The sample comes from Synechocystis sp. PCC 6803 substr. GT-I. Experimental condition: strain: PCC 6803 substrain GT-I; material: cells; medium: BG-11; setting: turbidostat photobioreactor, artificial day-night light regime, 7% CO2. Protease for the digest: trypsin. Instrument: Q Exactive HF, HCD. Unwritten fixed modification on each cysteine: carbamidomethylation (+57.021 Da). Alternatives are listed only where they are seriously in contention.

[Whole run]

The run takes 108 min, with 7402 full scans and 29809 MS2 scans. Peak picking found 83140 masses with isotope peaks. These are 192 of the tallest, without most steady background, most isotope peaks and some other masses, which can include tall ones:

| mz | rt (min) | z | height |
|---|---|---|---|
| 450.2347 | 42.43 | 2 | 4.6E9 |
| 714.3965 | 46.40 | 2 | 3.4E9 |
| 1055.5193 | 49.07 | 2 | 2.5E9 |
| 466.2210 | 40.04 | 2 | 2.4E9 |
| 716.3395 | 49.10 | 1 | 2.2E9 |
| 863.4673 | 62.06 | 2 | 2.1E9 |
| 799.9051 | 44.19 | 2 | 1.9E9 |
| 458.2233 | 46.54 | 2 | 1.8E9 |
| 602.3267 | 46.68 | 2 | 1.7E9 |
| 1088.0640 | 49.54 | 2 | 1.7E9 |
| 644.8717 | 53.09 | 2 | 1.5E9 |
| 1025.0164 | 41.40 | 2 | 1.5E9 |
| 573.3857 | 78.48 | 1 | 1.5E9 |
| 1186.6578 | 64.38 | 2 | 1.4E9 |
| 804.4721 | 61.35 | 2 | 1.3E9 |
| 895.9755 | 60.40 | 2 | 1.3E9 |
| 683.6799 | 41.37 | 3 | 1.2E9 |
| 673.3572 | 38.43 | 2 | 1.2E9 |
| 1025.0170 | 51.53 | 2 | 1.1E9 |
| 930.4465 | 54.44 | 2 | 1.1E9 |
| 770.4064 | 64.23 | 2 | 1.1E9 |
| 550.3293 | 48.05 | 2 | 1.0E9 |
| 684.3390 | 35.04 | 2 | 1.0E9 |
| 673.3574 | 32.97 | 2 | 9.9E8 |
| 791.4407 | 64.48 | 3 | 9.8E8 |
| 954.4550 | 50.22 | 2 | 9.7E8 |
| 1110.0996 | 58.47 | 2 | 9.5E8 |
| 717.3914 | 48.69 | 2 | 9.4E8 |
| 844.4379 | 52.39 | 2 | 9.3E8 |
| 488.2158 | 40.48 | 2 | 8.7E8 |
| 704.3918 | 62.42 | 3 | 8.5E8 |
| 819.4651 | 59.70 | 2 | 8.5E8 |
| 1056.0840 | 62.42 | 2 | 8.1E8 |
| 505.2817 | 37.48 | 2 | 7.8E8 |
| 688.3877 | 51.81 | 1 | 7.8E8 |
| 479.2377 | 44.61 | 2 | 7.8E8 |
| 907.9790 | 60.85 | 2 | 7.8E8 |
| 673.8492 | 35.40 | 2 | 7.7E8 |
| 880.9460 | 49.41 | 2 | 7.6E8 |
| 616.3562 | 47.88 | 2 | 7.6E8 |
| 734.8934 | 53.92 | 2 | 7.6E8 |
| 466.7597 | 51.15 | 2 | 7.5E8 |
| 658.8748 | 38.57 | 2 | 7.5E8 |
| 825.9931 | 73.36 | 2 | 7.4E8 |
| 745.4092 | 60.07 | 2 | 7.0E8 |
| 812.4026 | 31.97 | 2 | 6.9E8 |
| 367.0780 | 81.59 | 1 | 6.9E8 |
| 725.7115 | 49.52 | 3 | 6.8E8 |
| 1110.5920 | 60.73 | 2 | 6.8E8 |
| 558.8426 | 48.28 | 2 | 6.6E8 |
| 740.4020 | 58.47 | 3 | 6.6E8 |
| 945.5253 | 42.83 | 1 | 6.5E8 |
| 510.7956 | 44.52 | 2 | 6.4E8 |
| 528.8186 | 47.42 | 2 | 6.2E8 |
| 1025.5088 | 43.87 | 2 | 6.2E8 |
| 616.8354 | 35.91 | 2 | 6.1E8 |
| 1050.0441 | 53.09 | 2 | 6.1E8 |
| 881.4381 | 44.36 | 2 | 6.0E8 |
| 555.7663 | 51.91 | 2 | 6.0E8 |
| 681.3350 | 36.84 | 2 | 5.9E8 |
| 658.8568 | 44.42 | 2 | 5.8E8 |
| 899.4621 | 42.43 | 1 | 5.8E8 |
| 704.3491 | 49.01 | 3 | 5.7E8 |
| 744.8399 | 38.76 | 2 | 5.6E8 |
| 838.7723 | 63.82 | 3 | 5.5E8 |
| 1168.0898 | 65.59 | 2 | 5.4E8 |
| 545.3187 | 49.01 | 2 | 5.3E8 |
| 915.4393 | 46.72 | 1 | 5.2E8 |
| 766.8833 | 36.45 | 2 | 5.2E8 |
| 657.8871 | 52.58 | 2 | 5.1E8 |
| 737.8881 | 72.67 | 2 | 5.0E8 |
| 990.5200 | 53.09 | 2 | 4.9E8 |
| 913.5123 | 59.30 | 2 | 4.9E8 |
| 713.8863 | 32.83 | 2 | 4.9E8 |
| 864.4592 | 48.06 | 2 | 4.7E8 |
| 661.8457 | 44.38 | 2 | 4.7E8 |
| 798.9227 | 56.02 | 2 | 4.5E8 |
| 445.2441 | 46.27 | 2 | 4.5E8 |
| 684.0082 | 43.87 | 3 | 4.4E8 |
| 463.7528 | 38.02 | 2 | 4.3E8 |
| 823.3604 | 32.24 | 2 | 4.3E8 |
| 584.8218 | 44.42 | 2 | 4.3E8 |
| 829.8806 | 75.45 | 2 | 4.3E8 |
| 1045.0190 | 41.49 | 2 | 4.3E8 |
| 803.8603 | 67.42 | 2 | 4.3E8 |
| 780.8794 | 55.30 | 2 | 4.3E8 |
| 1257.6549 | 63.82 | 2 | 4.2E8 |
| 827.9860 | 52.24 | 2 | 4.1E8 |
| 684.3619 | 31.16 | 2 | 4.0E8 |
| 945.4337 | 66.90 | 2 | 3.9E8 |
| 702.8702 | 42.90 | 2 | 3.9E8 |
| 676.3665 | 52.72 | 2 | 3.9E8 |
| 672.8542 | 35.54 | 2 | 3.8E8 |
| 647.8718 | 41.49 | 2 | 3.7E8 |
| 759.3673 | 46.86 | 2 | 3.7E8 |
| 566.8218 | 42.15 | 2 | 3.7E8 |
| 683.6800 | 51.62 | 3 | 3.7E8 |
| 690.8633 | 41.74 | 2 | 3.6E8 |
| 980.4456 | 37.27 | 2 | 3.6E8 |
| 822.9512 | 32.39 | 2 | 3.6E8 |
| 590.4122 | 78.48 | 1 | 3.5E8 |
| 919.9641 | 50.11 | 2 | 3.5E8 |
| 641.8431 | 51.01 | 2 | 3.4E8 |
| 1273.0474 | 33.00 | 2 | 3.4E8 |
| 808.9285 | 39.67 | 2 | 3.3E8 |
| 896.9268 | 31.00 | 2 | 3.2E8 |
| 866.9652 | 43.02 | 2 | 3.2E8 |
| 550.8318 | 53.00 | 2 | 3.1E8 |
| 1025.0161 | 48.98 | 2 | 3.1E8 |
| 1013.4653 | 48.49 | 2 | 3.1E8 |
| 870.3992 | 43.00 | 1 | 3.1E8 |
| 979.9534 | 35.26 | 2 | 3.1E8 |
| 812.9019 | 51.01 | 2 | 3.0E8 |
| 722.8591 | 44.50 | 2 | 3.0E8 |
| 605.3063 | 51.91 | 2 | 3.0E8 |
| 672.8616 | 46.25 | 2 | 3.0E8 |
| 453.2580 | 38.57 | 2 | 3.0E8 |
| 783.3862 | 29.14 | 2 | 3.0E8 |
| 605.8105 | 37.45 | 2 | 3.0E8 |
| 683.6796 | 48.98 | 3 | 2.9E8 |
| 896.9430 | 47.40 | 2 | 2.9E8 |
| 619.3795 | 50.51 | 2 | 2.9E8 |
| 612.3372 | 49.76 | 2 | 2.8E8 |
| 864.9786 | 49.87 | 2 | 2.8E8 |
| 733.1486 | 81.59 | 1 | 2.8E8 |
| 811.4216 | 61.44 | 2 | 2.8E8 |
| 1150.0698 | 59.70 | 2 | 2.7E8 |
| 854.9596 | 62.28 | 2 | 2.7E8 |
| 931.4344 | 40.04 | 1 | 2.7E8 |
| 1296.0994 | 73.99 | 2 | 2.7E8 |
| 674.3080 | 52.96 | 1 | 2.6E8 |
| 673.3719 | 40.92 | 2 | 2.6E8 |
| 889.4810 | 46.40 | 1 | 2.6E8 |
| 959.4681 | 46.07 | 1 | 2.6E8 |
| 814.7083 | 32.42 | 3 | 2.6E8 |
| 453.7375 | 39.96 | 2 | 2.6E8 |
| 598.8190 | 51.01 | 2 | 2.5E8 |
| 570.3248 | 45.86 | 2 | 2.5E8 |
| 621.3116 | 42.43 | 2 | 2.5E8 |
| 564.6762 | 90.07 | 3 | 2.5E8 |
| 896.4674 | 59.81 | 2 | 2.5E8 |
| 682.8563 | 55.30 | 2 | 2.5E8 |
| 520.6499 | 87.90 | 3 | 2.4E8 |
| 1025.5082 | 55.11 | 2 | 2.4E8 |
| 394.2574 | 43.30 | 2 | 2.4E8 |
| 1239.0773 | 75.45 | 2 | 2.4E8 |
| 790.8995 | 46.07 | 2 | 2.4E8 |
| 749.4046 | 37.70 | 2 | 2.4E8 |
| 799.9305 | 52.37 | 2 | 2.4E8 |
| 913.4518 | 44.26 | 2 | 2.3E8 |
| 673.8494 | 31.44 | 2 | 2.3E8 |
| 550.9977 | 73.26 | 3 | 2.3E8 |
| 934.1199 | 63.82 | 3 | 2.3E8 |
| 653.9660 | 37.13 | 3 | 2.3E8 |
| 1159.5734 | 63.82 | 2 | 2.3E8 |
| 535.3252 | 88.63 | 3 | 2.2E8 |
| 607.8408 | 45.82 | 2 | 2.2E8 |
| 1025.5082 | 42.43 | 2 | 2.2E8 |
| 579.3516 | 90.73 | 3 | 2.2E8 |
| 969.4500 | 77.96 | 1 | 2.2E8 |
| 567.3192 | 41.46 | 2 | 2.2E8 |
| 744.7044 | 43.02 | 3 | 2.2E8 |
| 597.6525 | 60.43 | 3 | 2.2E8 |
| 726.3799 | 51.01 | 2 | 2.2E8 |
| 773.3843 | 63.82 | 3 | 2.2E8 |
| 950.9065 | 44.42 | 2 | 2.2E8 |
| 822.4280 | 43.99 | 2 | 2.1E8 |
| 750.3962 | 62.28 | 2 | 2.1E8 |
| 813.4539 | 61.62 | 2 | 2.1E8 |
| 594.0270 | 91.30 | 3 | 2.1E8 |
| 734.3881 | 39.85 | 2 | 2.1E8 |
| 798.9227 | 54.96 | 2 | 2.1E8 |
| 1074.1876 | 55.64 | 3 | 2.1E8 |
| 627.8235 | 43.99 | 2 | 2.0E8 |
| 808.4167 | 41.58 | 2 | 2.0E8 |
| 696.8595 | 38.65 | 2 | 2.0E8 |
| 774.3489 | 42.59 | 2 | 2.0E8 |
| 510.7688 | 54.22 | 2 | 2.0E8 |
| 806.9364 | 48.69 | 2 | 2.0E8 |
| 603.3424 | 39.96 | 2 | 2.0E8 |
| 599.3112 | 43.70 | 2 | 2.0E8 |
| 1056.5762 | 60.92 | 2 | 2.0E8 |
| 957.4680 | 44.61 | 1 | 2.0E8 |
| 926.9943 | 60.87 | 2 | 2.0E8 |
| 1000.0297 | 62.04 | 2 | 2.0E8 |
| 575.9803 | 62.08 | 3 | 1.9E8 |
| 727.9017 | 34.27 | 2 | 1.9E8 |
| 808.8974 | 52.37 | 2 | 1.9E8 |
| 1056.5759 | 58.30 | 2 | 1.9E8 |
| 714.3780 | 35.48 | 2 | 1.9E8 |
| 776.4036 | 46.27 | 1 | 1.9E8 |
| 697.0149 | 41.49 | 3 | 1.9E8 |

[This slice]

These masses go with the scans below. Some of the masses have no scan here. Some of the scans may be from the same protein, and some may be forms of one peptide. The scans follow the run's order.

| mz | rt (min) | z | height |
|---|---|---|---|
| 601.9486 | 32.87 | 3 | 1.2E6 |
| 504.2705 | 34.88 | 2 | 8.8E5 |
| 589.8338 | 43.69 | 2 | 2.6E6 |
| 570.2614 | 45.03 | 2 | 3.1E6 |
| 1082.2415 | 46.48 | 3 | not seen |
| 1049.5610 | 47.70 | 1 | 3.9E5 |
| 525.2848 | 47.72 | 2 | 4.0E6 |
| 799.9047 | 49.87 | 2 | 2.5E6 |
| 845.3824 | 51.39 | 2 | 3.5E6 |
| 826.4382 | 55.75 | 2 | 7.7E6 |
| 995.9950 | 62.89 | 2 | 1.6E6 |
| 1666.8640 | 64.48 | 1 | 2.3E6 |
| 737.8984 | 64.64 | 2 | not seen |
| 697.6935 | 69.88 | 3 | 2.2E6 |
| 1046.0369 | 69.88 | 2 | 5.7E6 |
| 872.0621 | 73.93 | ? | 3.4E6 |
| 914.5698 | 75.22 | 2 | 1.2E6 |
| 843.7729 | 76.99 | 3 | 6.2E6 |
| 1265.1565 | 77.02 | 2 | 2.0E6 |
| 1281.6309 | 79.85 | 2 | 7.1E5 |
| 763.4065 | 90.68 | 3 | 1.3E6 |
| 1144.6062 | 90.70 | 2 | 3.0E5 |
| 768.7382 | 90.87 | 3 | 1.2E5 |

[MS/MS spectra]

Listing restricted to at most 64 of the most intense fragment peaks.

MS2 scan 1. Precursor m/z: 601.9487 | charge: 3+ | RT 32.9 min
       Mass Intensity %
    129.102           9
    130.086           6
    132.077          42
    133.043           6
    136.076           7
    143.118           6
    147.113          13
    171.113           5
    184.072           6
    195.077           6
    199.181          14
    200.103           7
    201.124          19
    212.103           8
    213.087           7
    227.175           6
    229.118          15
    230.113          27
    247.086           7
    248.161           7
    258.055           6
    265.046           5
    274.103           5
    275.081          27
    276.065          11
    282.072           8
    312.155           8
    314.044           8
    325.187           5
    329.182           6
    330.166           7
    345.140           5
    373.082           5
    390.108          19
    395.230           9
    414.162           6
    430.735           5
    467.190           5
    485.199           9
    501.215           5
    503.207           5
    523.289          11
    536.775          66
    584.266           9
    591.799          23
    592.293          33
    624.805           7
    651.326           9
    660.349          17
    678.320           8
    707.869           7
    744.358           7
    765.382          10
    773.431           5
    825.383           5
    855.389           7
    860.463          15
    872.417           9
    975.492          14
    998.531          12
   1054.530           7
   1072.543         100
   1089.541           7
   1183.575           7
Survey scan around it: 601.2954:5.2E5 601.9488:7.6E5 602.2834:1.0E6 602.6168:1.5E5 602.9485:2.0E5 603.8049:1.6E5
Peaks accounted for:
147.113,y1+ +K
248.161,y2+ +T
395.230,y3+ +F
523.289,y4+ +Q
660.349,y5+ +H
773.431,y6+ +L
860.463,y7+ +S
430.735,y7++
975.492,y8+ +D
1072.543,y9+ +P
536.775,y9++
651.326,y11++ +TQ
707.869,y12++ +L
765.382,y13++ +D
275.081,b2+ +NC
390.108,b3+ +D
129.102,y1-H2O+
130.086,y1-NH3+
1054.530,y9-H2O+
1183.575,y10-NH3+
591.799,y10-H2O++
592.293,y10-NH3++
258.055,b2-NH3+
373.082,b3-NH3+
247.086,a2+
201.124,internal-SL
212.103,internal-TQ-H2O
213.087,internal-PD
229.118,internal-DL
230.113,internal-TQ
276.065,internal-CD
312.155,internal-DLT-H2O
330.166,internal-DLT
678.320,internal-PDSLHQ
133.043,immonium C(cam)
Sequence: NCDLTQPDSLHQFTK (firm, 99%)
From: Slr0583 protein (slr0583, Q55412)

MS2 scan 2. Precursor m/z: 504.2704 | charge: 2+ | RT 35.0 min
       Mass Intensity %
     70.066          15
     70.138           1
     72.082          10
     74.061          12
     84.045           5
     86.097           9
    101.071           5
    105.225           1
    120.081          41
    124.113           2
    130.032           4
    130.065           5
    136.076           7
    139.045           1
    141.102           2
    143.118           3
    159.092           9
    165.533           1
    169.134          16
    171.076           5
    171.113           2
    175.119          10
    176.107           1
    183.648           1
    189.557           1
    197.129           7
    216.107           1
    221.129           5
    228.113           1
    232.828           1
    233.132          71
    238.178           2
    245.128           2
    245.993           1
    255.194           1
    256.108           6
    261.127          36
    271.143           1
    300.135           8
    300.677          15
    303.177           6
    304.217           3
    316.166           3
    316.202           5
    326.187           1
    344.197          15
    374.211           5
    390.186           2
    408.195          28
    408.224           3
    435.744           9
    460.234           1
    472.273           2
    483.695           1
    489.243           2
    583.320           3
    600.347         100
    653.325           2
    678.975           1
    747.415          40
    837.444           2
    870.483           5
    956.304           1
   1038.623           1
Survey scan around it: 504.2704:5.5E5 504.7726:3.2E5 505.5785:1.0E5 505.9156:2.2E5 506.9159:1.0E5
Peaks accounted for:
175.119,y1+ +R
600.347,y6+
300.677,y6++
747.415,y7+ +F
374.211,y7++
261.127,b2+ +M[+15.9949]I
408.195,b3+ +F
583.320,y6-NH3+
197.129,b2-CH4SO+
344.197,b3-CH4SO+
390.186,b3-H2O+
233.132,a2+
472.273,prec-CH4SO++
245.128,internal-FP
70.066,immonium P
72.082,immonium V
74.061,immonium T
86.097,immonium L/I
120.081,immonium F
Sequence: M[+15.9949]IFPGATVR (good, 90%)
From: Ssl0352 protein (ssl0352, P74795)

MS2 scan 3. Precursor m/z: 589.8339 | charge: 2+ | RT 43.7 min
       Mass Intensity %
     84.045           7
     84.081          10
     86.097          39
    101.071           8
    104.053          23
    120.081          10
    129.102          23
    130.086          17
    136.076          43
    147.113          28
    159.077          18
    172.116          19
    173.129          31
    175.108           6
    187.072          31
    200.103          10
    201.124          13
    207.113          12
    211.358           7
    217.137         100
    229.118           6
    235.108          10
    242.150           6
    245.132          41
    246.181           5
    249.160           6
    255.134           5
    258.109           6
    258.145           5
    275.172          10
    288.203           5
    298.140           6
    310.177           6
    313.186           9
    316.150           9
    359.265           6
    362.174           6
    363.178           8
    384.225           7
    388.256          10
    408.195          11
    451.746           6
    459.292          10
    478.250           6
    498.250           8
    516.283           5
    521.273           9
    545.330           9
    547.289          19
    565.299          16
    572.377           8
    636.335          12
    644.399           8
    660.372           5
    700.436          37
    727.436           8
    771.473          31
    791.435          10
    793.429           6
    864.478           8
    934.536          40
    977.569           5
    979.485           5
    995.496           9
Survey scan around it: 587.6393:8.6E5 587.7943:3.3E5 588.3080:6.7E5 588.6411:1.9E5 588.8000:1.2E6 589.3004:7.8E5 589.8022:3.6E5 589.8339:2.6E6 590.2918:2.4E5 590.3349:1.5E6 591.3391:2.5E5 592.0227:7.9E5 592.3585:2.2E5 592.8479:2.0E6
Peaks accounted for:
147.113,y1+ +K
275.172,y2+ +Q
388.256,y3+ +L
459.292,y4+ +A
572.377,y5+ +L
700.436,y7+ +GA
771.473,y8+ +A
934.536,y9+ +Y
245.132,b2+ +ML
408.195,b3+ +Y
129.102,y1-H2O+
130.086,y1-NH3+
258.145,y2-NH3+
217.137,a2+
200.103,internal-AGA
207.113,internal-YA-CO
235.108,internal-YA
242.150,internal-LQ
313.186,internal-ALQ
84.045,immonium Q-NH3
84.081,immonium K-NH3
86.097,immonium L/I
101.071,immonium Q
104.053,immonium M
136.076,immonium Y
Sequence: MLYAGALALQK (firm, 99%)
From: Slr0583 protein (slr0583, Q55412)
Likely co-fragmented peptide: DAAQM[+15.9949]VADLVK/2 at m/z 588.80, with b2+ 187.072, y2+ 246.181, b3+ 258.109, y3+ 359.265, y5+ 545.330, y6+ 644.399, y7+ 791.435

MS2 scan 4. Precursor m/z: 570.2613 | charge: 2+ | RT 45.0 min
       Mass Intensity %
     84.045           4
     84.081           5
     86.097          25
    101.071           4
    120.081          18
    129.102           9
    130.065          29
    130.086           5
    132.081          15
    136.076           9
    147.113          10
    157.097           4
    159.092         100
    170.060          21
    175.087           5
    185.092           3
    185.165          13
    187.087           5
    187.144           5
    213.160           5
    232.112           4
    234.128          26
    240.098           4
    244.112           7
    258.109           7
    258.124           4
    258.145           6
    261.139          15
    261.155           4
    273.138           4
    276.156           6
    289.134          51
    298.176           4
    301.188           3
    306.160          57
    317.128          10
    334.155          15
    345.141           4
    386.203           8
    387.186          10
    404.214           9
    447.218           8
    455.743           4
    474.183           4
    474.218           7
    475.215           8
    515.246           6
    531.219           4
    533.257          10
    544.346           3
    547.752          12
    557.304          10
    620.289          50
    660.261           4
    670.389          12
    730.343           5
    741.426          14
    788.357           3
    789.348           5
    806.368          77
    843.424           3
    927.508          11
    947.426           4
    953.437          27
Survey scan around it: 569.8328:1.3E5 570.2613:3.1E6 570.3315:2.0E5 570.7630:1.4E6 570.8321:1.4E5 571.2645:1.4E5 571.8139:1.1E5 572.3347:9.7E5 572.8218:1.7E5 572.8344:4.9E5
Peaks accounted for:
147.113,y1+ +K
276.156,y2+ +E
404.214,y3+ +Q
533.257,y4+ +E
620.289,y5+ +S
806.368,y6+ +W
953.437,y7+ +F
334.155,b2+ +WF
129.102,y1-H2O+
130.086,y1-NH3+
258.145,y2-H2O+
386.203,y3-H2O+
387.186,y3-NH3+
515.246,y4-H2O+
258.124,y4-H2O++
788.357,y6-H2O+
789.348,y6-NH3+
306.160,a2+
240.098,internal-EQ-H2O
258.109,internal-EQ
345.141,internal-SEQ
474.183,internal-SEQE
531.219,internal-WSEQ
84.045,immonium E-H2O
84.081,immonium K-NH3
101.071,immonium Q
120.081,immonium F
159.092,immonium W
Sequence: WFWSEQEK (firm, 99%)
From: Slr0583 protein (slr0583, Q55412)

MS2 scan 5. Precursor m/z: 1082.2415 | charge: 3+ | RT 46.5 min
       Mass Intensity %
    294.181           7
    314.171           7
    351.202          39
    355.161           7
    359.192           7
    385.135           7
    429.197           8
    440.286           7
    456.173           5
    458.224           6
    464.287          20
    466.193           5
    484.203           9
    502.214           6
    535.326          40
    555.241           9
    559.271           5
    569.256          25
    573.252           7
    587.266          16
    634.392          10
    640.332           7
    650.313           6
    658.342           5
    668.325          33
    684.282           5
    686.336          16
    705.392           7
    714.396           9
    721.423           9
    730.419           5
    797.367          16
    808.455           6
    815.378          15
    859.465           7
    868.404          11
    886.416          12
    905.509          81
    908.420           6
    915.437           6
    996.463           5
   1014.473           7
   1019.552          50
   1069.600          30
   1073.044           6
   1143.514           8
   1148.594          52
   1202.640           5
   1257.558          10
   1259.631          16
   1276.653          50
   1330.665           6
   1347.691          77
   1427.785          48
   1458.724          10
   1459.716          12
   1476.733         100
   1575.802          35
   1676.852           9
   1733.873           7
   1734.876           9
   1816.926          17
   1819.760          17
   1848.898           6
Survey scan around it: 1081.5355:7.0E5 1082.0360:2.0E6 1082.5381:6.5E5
Peaks accounted for: nothing assigned
Sequence: unknown

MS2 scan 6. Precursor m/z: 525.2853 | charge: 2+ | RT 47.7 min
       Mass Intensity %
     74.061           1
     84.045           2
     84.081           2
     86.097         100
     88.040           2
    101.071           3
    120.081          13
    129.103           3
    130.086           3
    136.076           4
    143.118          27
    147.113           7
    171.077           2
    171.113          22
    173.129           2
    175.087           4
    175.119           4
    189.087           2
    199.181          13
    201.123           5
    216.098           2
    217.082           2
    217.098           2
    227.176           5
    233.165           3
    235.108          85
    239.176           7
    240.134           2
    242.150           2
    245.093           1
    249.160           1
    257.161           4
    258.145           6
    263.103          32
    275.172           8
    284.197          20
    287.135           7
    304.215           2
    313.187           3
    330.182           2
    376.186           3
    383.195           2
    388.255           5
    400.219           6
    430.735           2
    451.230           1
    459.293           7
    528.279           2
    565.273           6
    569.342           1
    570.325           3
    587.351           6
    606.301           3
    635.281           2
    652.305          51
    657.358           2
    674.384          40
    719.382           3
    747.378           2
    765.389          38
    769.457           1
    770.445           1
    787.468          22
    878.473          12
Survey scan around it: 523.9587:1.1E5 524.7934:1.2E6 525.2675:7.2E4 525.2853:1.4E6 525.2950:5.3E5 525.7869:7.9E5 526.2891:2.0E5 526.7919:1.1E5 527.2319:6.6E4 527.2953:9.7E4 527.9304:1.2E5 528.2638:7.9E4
Peaks accounted for:
147.113,y1+ +K
275.172,y2+ +Q
388.255,y3+ +L
459.293,y4+ +A
587.351,y5+ +Q
674.384,y6+ +S
787.468,y7+ +L
263.103,b2+ +DF
376.186,b3+ +L
129.103,y1-H2O+
130.086,y1-NH3+
257.161,y2-H2O+
258.145,y2-NH3+
570.325,y5-NH3+
657.358,y6-NH3+
769.457,y7-H2O+
770.445,y7-NH3+
245.093,b2-H2O+
88.040,a1+
235.108,a2+
173.129,internal-LS-CO
201.123,internal-LS
216.098,internal-SQ
242.150,internal-LQ
287.135,internal-SQA
313.187,internal-QAL
400.219,internal-LSQA
84.045,immonium Q-NH3
84.081,immonium K-NH3
86.097,immonium L/I
101.071,immonium Q
120.081,immonium F
Sequence: DFLSQALQK (firm, 99%)
From: Sll1884 protein (sll1884, P74121)

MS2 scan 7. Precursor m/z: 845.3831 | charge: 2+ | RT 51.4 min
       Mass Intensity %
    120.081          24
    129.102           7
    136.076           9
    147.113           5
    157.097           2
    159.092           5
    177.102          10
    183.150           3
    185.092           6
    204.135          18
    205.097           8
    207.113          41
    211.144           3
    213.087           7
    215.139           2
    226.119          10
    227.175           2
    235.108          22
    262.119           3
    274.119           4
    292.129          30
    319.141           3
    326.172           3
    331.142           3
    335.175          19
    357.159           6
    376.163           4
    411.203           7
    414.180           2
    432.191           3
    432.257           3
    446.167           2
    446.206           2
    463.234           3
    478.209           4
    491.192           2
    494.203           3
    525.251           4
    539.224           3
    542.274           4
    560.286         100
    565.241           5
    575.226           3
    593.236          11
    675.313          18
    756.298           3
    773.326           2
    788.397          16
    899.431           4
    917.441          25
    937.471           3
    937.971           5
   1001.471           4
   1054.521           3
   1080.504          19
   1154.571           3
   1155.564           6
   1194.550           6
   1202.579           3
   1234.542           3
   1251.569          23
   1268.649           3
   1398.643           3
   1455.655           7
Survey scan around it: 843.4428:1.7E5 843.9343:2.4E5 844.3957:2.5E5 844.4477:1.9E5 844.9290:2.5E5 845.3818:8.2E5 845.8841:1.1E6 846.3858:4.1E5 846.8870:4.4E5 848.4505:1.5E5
Peaks accounted for:
147.113,y1+ +K
204.135,y2+ +G
335.175,y3+ +M
463.234,y4+ +Q
560.286,y5+ +P
675.313,y6+ +D
788.397,y7+ +L
917.441,y8+ +E
1080.504,y9+ +Y
1194.550,y10+ +N
1251.569,y11+ +G
1398.643,y12+ +F
1455.655,y13+ +G
235.108,b2+ +SF
292.129,b3+ +G
773.326,b7+
129.102,y1-H2O+
446.206,y4-NH3+
899.431,y8-H2O+
1234.542,y11-NH3+
274.119,b3-H2O+
478.209,b5-H2O+
593.236,b6-NH3+
756.298,b7-NH3+
207.113,a2+
177.102,internal-FG-CO
185.092,internal-DP-CO
205.097,internal-FG
213.087,internal-DP
226.119,internal-PQ
262.119,internal-GFG
319.141,internal-FGN
326.172,internal-LDP
357.159,internal-PQM
376.163,internal-GFGN
414.180,internal-PQMG
120.081,immonium F
136.076,immonium Y
Sequence: SFGFGNYELDPQMGK (firm, 99%)
From: Slr1340 protein (slr1340, P74076)

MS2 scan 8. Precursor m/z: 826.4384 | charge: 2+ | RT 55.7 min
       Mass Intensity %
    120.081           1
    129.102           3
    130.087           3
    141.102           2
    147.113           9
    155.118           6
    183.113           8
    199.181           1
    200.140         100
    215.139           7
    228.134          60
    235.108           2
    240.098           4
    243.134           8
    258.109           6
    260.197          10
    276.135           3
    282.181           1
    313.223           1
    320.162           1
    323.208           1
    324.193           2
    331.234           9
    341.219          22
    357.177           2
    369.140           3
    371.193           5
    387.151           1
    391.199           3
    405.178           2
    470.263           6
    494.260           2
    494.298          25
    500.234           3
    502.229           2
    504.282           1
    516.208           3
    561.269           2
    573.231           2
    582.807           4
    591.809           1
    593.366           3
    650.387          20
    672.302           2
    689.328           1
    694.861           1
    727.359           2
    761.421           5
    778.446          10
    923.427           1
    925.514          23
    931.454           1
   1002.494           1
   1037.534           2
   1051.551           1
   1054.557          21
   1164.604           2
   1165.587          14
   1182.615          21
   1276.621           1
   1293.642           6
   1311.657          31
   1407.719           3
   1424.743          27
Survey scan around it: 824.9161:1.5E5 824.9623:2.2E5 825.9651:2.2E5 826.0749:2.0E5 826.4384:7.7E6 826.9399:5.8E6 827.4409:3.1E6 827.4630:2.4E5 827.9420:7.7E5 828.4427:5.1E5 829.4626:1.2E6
Peaks accounted for:
147.113,y1+ +K
260.197,y2+ +L
331.234,y3+ +A
494.298,y4+ +Y
593.366,y5+ +V
650.387,y6+ +G
778.446,y7+ +Q
925.514,y8+ +F
1054.557,y9+ +E
1182.615,y10+ +Q
591.809,y10++
1311.657,y11+ +E
1424.743,y12+ +L
228.134,b2+ +NI
341.219,b3+ +L
470.263,b4+ +E
727.359,b6+ +QE
1002.494,b8+ +FQ
129.102,y1-H2O+
130.087,y1-NH3+
761.421,y7-NH3+
1037.534,y9-NH3+
1164.604,y10-H2O+
1165.587,y10-NH3+
582.807,y10-H2O++
1293.642,y11-H2O+
1407.719,y12-NH3+
323.208,b3-H2O+
324.193,b3-NH3+
200.140,a2+
313.223,a3+
215.139,internal-LE-CO
235.108,internal-YA
240.098,internal-EQ-H2O
243.134,internal-LE
258.109,internal-EQ
276.135,internal-FQ
320.162,internal-GVY
369.140,internal-EQE-H2O
371.193,internal-LEQ
387.151,internal-EQE
391.199,internal-GVYA
405.178,internal-QEF
500.234,internal-LEQE
120.081,immonium F
Sequence: NILEQEFQGVYALK (firm, 99%)
From: Circadian clock oscillator protein KaiB1 (kaiB1, P74645)

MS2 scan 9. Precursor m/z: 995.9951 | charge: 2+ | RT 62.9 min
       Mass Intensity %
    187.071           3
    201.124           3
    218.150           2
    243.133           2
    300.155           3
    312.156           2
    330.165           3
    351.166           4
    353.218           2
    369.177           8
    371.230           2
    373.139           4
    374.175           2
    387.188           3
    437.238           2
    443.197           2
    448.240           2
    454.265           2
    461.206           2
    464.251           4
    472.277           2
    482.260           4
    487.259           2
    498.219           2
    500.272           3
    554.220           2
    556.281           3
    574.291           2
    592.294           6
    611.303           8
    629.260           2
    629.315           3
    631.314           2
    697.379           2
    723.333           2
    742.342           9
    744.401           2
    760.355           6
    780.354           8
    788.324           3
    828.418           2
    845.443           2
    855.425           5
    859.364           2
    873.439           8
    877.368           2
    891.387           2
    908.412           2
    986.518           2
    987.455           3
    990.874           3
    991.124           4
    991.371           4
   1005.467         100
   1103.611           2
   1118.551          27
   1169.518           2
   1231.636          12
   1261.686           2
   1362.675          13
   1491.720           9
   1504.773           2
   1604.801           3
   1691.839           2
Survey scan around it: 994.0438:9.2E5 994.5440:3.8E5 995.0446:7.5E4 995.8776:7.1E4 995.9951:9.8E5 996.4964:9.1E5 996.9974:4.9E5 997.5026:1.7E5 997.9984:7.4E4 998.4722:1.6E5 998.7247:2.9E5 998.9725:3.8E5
Peaks accounted for:
218.150,y2+ +AK
448.240,y4+ +TE
592.294,y6+ +GS
723.333,y7+ +M
780.354,y8+ +G
908.412,y9+ +Q
1005.467,y10+ +P
1118.551,y11+ +L
1231.636,y12+ +L
1362.675,y13+ +M
1491.720,y14+ +E
1604.801,y15+ +L
1691.839,y16+ +S
187.071,b2+ +EG
300.155,b3+ +L
387.188,b4+ +S
500.272,b5+ +L
629.315,b6+ +E
760.355,b7+ +M
873.439,b8+ +L
986.518,b9+ +L
201.124,y2-NH3+
330.165,y3-NH3+
891.387,y9-NH3+
987.455,y10-H2O+
369.177,b4-H2O+
482.260,b5-H2O+
611.303,b6-H2O+
742.342,b7-H2O+
855.425,b8-H2O+
472.277,a5+
845.443,a8+
243.133,internal-LE
371.230,internal-GLSL
374.175,internal-LEM
461.206,internal-SLEM
487.259,internal-LEML
Sequence: EGLSLEMLLPQGMGSTEAK (firm, 99%)
From: Sll1884 protein (sll1884, P74121)

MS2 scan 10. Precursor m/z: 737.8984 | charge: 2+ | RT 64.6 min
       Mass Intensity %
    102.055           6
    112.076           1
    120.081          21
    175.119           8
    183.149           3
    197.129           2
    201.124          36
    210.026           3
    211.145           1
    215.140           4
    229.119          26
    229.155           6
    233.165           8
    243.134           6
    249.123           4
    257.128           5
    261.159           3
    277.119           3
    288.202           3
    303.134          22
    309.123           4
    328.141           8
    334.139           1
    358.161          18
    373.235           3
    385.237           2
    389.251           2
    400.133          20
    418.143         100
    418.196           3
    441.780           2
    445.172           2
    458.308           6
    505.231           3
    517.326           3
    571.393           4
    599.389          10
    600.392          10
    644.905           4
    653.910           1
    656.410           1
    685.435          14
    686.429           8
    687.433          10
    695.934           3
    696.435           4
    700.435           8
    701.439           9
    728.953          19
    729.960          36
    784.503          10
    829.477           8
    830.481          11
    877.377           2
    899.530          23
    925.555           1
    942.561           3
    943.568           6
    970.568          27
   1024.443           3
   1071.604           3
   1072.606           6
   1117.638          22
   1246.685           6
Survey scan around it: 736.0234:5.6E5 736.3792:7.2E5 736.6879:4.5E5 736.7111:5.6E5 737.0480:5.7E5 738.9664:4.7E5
Peaks accounted for:
175.119,y1+ +R
288.202,y2+ +I
458.308,y4+ +GL
571.393,y5+ +L
685.435,y6+ +N
784.503,y7+ +V
899.530,y8+ +D
970.568,y9+ +A
1117.638,y10+ +F
1246.685,y11+ +E
229.119,b2+ +DL
358.161,b3+ +E
505.231,b4+ +F
201.124,a2+
334.139,internal-FAD
102.055,immonium E
120.081,immonium F
Sequence: DLEFADVNLGLIR (firm, 99%)
From: Sll1884 protein (sll1884, P74121)
Likely co-fragmented peptide: FLEDQENFLEIETPILTR/3 at m/z 736.38, with b2+ 261.159, y3+ 389.251, y5+ 599.389, y6+ 700.435, y7+ 829.477, y8+ 942.561, y9+ 1071.604

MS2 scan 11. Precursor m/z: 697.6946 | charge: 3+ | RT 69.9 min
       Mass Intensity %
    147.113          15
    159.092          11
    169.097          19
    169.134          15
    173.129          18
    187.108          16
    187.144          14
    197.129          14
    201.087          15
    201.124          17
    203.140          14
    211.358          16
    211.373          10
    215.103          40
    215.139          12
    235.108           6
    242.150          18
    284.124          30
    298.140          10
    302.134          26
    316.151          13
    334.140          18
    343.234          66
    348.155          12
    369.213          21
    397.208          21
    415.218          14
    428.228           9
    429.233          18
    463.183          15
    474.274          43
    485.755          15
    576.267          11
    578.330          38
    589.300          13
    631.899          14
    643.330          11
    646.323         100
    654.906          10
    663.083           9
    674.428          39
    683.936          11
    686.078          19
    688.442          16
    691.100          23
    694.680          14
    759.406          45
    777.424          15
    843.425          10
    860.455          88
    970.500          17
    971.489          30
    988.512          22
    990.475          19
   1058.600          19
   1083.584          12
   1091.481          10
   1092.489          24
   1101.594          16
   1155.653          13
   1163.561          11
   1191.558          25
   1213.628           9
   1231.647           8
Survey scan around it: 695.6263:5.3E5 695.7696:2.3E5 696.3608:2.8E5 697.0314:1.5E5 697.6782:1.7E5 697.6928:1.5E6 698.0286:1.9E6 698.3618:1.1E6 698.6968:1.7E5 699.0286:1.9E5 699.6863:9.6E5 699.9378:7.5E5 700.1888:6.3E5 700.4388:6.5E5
Peaks accounted for:
147.113,y1+ +K
343.234,y3+ +PV
474.274,y4+ +M
589.300,y5+ +D
646.323,y6+ +G
759.406,y7+ +L
860.455,y8+ +T
988.512,y9+ +Q
1101.594,y10+ +L
215.103,b2+ +VD
302.134,b3+ +S
415.218,b4+ +I
643.330,b6+ +LD
990.475,b9+ +FAE
970.500,y9-H2O+
971.489,y9-NH3+
485.755,y9-H2O++
1083.584,y10-H2O+
284.124,b3-H2O+
397.208,b4-H2O+
843.425,b8-H2O+
187.108,a2+
169.134,internal-PV-CO
173.129,internal-SI-CO
187.144,internal-TL-CO
197.129,internal-PV
201.087,internal-AE
201.124,internal-SI
215.139,internal-TL
242.150,internal-LQ
298.140,internal-DSI-H2O
316.151,internal-DSI
334.140,internal-DFA
348.155,internal-FAE
429.233,internal-DSIL
463.183,internal-DFAE
Sequence: VDSILDFAELQTLGDMPVK (firm, 99%)
From: ATP-binding protein (rfbB, P74730)

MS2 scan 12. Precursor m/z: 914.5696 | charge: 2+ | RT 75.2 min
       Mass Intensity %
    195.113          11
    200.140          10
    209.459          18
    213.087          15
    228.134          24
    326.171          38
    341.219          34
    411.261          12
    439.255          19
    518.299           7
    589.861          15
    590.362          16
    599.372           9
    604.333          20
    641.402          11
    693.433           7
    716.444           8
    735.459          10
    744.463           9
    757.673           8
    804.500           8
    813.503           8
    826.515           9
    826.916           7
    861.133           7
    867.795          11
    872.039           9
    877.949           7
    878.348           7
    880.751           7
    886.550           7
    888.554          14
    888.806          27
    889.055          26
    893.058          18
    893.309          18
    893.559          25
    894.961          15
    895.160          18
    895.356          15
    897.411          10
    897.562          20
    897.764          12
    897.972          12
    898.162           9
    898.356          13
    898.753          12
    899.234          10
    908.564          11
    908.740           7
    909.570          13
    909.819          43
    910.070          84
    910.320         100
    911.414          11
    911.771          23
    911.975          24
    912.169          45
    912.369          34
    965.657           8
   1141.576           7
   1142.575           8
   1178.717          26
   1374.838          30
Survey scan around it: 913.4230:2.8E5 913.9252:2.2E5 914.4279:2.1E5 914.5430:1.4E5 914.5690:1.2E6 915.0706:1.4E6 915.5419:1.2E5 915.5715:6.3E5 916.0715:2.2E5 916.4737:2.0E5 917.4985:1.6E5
Peaks accounted for:
1178.717,y11+
589.861,y11++
1374.838,y13+ +PV
744.463,y14++ +L
228.134,b2+ +NI
341.219,b3+ +L
735.459,y14-H2O++
826.515,b8-H2O+
200.140,a2+
590.362,y11++ isotope
Sequence: NILLPVPPLGLAQEILK (tentative, 40%)
From: Uncharacterized protein sll0514 (sll0514, Q55470), if the peptide is right

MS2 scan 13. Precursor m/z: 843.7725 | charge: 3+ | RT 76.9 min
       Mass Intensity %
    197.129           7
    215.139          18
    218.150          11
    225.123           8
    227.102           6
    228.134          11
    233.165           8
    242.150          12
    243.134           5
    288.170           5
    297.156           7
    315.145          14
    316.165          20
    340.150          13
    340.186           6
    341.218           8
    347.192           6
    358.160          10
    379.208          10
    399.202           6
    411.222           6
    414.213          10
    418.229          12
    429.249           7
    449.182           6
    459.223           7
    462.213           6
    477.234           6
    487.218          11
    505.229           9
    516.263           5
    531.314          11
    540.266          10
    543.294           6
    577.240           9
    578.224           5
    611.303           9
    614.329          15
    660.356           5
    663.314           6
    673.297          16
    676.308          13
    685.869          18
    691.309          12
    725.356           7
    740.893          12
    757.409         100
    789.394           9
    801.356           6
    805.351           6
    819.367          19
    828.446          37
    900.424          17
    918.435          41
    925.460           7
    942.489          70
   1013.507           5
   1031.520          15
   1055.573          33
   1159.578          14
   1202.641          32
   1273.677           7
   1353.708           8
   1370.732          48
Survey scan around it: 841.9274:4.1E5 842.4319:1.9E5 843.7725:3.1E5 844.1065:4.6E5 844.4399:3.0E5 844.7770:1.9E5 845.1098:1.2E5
Peaks accounted for:
218.150,y2+ +AK
347.192,y3+ +E
418.229,y4+ +A
531.314,y5+ +L
660.356,y6+ +E
757.409,y7+ +P
379.208,y7++
828.446,y8+ +A
942.489,y9+ +N
1055.573,y10+ +L
1202.641,y11+ +F
1273.677,y12+ +A
1370.732,y13+ +P
685.869,y13++
243.134,b2+ +EI
358.160,b3+ +D
505.229,b4+ +F
691.309,b5+ +W
819.367,b6+ +Q
918.435,b7+ +V
1031.520,b8+ +I
1159.578,b9+ +Q
925.460,y9-NH3+
1353.708,y13-NH3+
740.893,y14-H2O++
225.123,b2-H2O+
340.150,b3-H2O+
487.218,b4-H2O+
673.297,b5-H2O+
801.356,b6-H2O+
900.424,b7-H2O+
1013.507,b8-H2O+
215.139,a2+
477.234,a4+
663.314,a5+
227.102,internal-PE
228.134,internal-QV
242.150,internal-IQ
297.156,internal-QPA
315.145,internal-WQ
316.165,internal-PAF
340.186,internal-PEL
341.218,internal-QVI
411.222,internal-APEL
414.213,internal-WQV
429.249,internal-PAFL
449.182,internal-DFW
462.213,internal-FWQ
540.266,internal-PELAE
543.294,internal-PAFLN
577.240,internal-DFWQ
611.303,internal-PELAEA
614.329,internal-PAFLNA
Sequence: EIDFWQVIQPAFLNAPELAEAK (firm, 99%)
From: Ycf54-like protein (slr1780, P72777)

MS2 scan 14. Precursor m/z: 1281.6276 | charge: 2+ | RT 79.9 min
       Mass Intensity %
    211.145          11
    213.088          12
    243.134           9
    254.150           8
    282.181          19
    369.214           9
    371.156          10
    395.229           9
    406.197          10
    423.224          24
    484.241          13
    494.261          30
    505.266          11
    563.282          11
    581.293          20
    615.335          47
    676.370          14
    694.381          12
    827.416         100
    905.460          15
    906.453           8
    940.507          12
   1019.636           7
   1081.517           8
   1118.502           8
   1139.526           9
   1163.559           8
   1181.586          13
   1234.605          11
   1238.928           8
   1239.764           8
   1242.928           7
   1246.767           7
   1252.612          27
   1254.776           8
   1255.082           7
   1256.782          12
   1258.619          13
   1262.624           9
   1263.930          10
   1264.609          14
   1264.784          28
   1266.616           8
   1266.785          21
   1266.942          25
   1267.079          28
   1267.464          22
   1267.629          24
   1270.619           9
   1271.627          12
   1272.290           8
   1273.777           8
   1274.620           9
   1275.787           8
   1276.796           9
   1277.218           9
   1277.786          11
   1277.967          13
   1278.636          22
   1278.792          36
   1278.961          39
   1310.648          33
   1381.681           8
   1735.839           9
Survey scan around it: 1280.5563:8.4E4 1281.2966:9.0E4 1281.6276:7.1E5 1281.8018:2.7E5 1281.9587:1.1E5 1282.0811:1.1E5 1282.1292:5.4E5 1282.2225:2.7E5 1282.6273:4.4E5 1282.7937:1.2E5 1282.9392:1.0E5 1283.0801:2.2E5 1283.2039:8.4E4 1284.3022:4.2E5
Peaks accounted for:
615.335,y6+
827.416,y8+ +PD
940.507,y9+ +I
1310.648,y13+
1381.681,y14+ +A
243.134,b2+ +LE
406.197,b3+ +Y
505.266,b4+ +V
905.460,b8+
1252.612,b11+ +FEA
1735.839,b16+
1163.559,b10-H2O+
1234.605,b11-H2O+
282.181,internal-AIP
369.214,internal-PLAS
371.156,internal-APSD
423.224,internal-IPDP
484.241,internal-PSDAI
494.261,internal-PDPLA
581.293,internal-PSDAIP
Sequence: LEYVLTGEFEAPSDAIPDPLASLD (good, 90%)
From: Ycf54-like protein (slr1780, P72777)

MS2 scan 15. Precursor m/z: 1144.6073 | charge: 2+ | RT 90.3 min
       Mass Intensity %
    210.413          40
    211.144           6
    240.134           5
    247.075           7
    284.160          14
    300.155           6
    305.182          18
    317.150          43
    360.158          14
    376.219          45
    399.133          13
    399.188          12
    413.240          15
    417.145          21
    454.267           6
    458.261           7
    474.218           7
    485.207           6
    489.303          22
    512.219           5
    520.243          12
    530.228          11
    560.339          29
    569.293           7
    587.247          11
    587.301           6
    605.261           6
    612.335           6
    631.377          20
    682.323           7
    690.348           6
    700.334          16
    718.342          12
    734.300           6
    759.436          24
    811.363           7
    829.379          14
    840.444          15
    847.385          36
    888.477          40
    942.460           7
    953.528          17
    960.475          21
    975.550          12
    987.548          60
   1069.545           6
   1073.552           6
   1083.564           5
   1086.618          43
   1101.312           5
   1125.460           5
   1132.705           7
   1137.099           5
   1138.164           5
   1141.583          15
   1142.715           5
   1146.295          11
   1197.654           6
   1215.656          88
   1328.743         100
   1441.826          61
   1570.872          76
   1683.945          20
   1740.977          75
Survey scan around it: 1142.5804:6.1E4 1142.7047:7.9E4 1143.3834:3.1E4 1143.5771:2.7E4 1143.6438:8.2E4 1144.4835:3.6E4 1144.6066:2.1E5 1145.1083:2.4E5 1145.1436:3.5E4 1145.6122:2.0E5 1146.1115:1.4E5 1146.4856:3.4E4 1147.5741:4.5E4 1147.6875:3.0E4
Peaks accounted for:
305.182,y3+ +SAK
376.219,y4+ +A
489.303,y5+ +I
560.339,y6+ +A
631.377,y7+ +A
759.436,y8+ +Q
888.477,y9+ +E
987.548,y10+ +V
1086.618,y11+ +V
1215.656,y12+ +E
1328.743,y13+ +I
1441.826,y14+ +I
1570.872,y15+ +E
1683.945,y16+ +L
1740.977,y17+ +G
247.075,b2+ +MD
605.261,b6+
718.342,b7+ +L
847.385,b8+ +E
960.475,b9+ +I
1073.552,b10+ +I
1197.654,y12-H2O+
417.145,b4-H2O+
530.228,b5-H2O+
587.247,b6-H2O+
700.334,b7-H2O+
829.379,b8-H2O+
942.460,b9-H2O+
690.348,a7+
300.155,internal-GLE
413.240,internal-LGLE
Sequence: MDSTLGLEIIEVVEQAAIASAK (firm, 99%)
From: D-fructose 1,6-bisphosphatase class 2/sedoheptulose 1,7-bisphosphatase (slr2094, P73922)

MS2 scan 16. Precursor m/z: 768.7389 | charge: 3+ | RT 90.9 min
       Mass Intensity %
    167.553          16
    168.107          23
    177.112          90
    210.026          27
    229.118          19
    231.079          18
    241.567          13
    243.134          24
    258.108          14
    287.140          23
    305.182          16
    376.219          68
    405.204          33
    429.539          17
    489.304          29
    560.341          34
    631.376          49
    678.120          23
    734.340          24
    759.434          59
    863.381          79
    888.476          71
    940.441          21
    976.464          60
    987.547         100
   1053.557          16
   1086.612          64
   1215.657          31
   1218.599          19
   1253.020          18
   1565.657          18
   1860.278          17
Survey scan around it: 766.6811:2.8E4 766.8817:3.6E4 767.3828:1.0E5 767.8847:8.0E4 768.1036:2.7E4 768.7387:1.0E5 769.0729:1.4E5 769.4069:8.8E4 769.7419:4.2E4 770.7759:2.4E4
Relative to scan 15, this peptide measures about 15.99 Da heavier. The peaks in common include that scan's y5+, y6+, y7+, y8+, y9+, y10+, y11+ and y12+. Shifted by that mass: scan 15's b7+ to 734.340, b8+ to 863.381, b9+ to 976.464.
Peaks accounted for:
305.182,y3+ +SAK
376.219,y4+ +A
489.304,y5+ +I
560.341,y6+ +A
631.376,y7+ +A
759.434,y8+ +Q
888.476,y9+ +E
987.547,y10+ +V
1086.612,y11+ +V
1215.657,y12+ +E
734.340,b7+
863.381,b8+ +E
976.464,b9+ +I
1218.599,b11+ +IE
229.118,internal-EV
243.134,internal-LE
258.108,internal-EQ
Sequence: M[+15.9949]DSTLGLEIIEVVEQAAIASAK (firm, 99%)
From: D-fructose 1,6-bisphosphatase class 2/sedoheptulose 1,7-bisphosphatase (slr2094, P73922)

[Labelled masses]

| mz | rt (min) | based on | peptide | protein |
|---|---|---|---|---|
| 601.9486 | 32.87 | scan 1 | NCDLTQPDSLHQFTK | Slr0583 protein (Q55412) |
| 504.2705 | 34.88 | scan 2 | M[+15.9949]IFPGATVR | Ssl0352 protein (P74795) |
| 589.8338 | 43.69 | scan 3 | MLYAGALALQK | Slr0583 protein (Q55412) |
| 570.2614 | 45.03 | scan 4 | WFWSEQEK | Slr0583 protein (Q55412) |
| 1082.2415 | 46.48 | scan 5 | not assigned | - |
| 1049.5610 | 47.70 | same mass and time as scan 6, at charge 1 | DFLSQALQK | Sll1884 protein (P74121) |
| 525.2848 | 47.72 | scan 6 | DFLSQALQK | Sll1884 protein (P74121) |
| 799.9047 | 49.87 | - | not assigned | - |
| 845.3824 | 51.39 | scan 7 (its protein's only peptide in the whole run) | SFGFGNYELDPQMGK | Slr1340 protein (P74076) (rests on one peptide) |
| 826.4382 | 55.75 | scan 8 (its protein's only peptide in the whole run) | NILEQEFQGVYALK | kaiB1 (rests on one peptide) |
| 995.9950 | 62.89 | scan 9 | EGLSLEMLLPQGMGSTEAK | Sll1884 protein (P74121) |
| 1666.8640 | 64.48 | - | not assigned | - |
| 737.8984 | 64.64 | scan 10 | DLEFADVNLGLIR | Sll1884 protein (P74121) |
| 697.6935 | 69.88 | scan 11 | VDSILDFAELQTLGDMPVK | rfbB |
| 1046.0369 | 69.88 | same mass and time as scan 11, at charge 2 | VDSILDFAELQTLGDMPVK | rfbB |
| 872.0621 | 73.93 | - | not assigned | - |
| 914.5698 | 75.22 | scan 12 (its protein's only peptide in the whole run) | NILLPVPPLGLAQEILK (only a guess) | sll0514, if the peptide is right (rests on one peptide) |
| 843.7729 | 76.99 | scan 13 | EIDFWQVIQPAFLNAPELAEAK | slr1780 |
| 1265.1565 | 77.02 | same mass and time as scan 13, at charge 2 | EIDFWQVIQPAFLNAPELAEAK | slr1780 |
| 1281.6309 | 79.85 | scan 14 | LEYVLTGEFEAPSDAIPDPLASLD | slr1780 |
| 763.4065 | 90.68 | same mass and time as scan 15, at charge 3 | MDSTLGLEIIEVVEQAAIASAK | slr2094 |
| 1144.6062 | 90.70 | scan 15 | MDSTLGLEIIEVVEQAAIASAK | slr2094 |
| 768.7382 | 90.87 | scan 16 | M[+15.9949]DSTLGLEIIEVVEQAAIASAK | slr2094 |

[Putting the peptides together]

- Scans 1, 3 and 4: 3 peptides of Slr0583 protein (slr0583, Q55412). These scans cover residues 34-48, 136-146 and 296-303 of its 310 residues.
- Scans 6, 9 and 10: 3 peptides of Sll1884 protein (sll1884, P74121). These scans cover residues 150-177 and 317-329 of its 374 residues.
- Scans 13 and 14: 2 peptides of Ycf54-like protein (slr1780, P72777). These scans cover residues 64-85 and 110-133 of its 133 residues.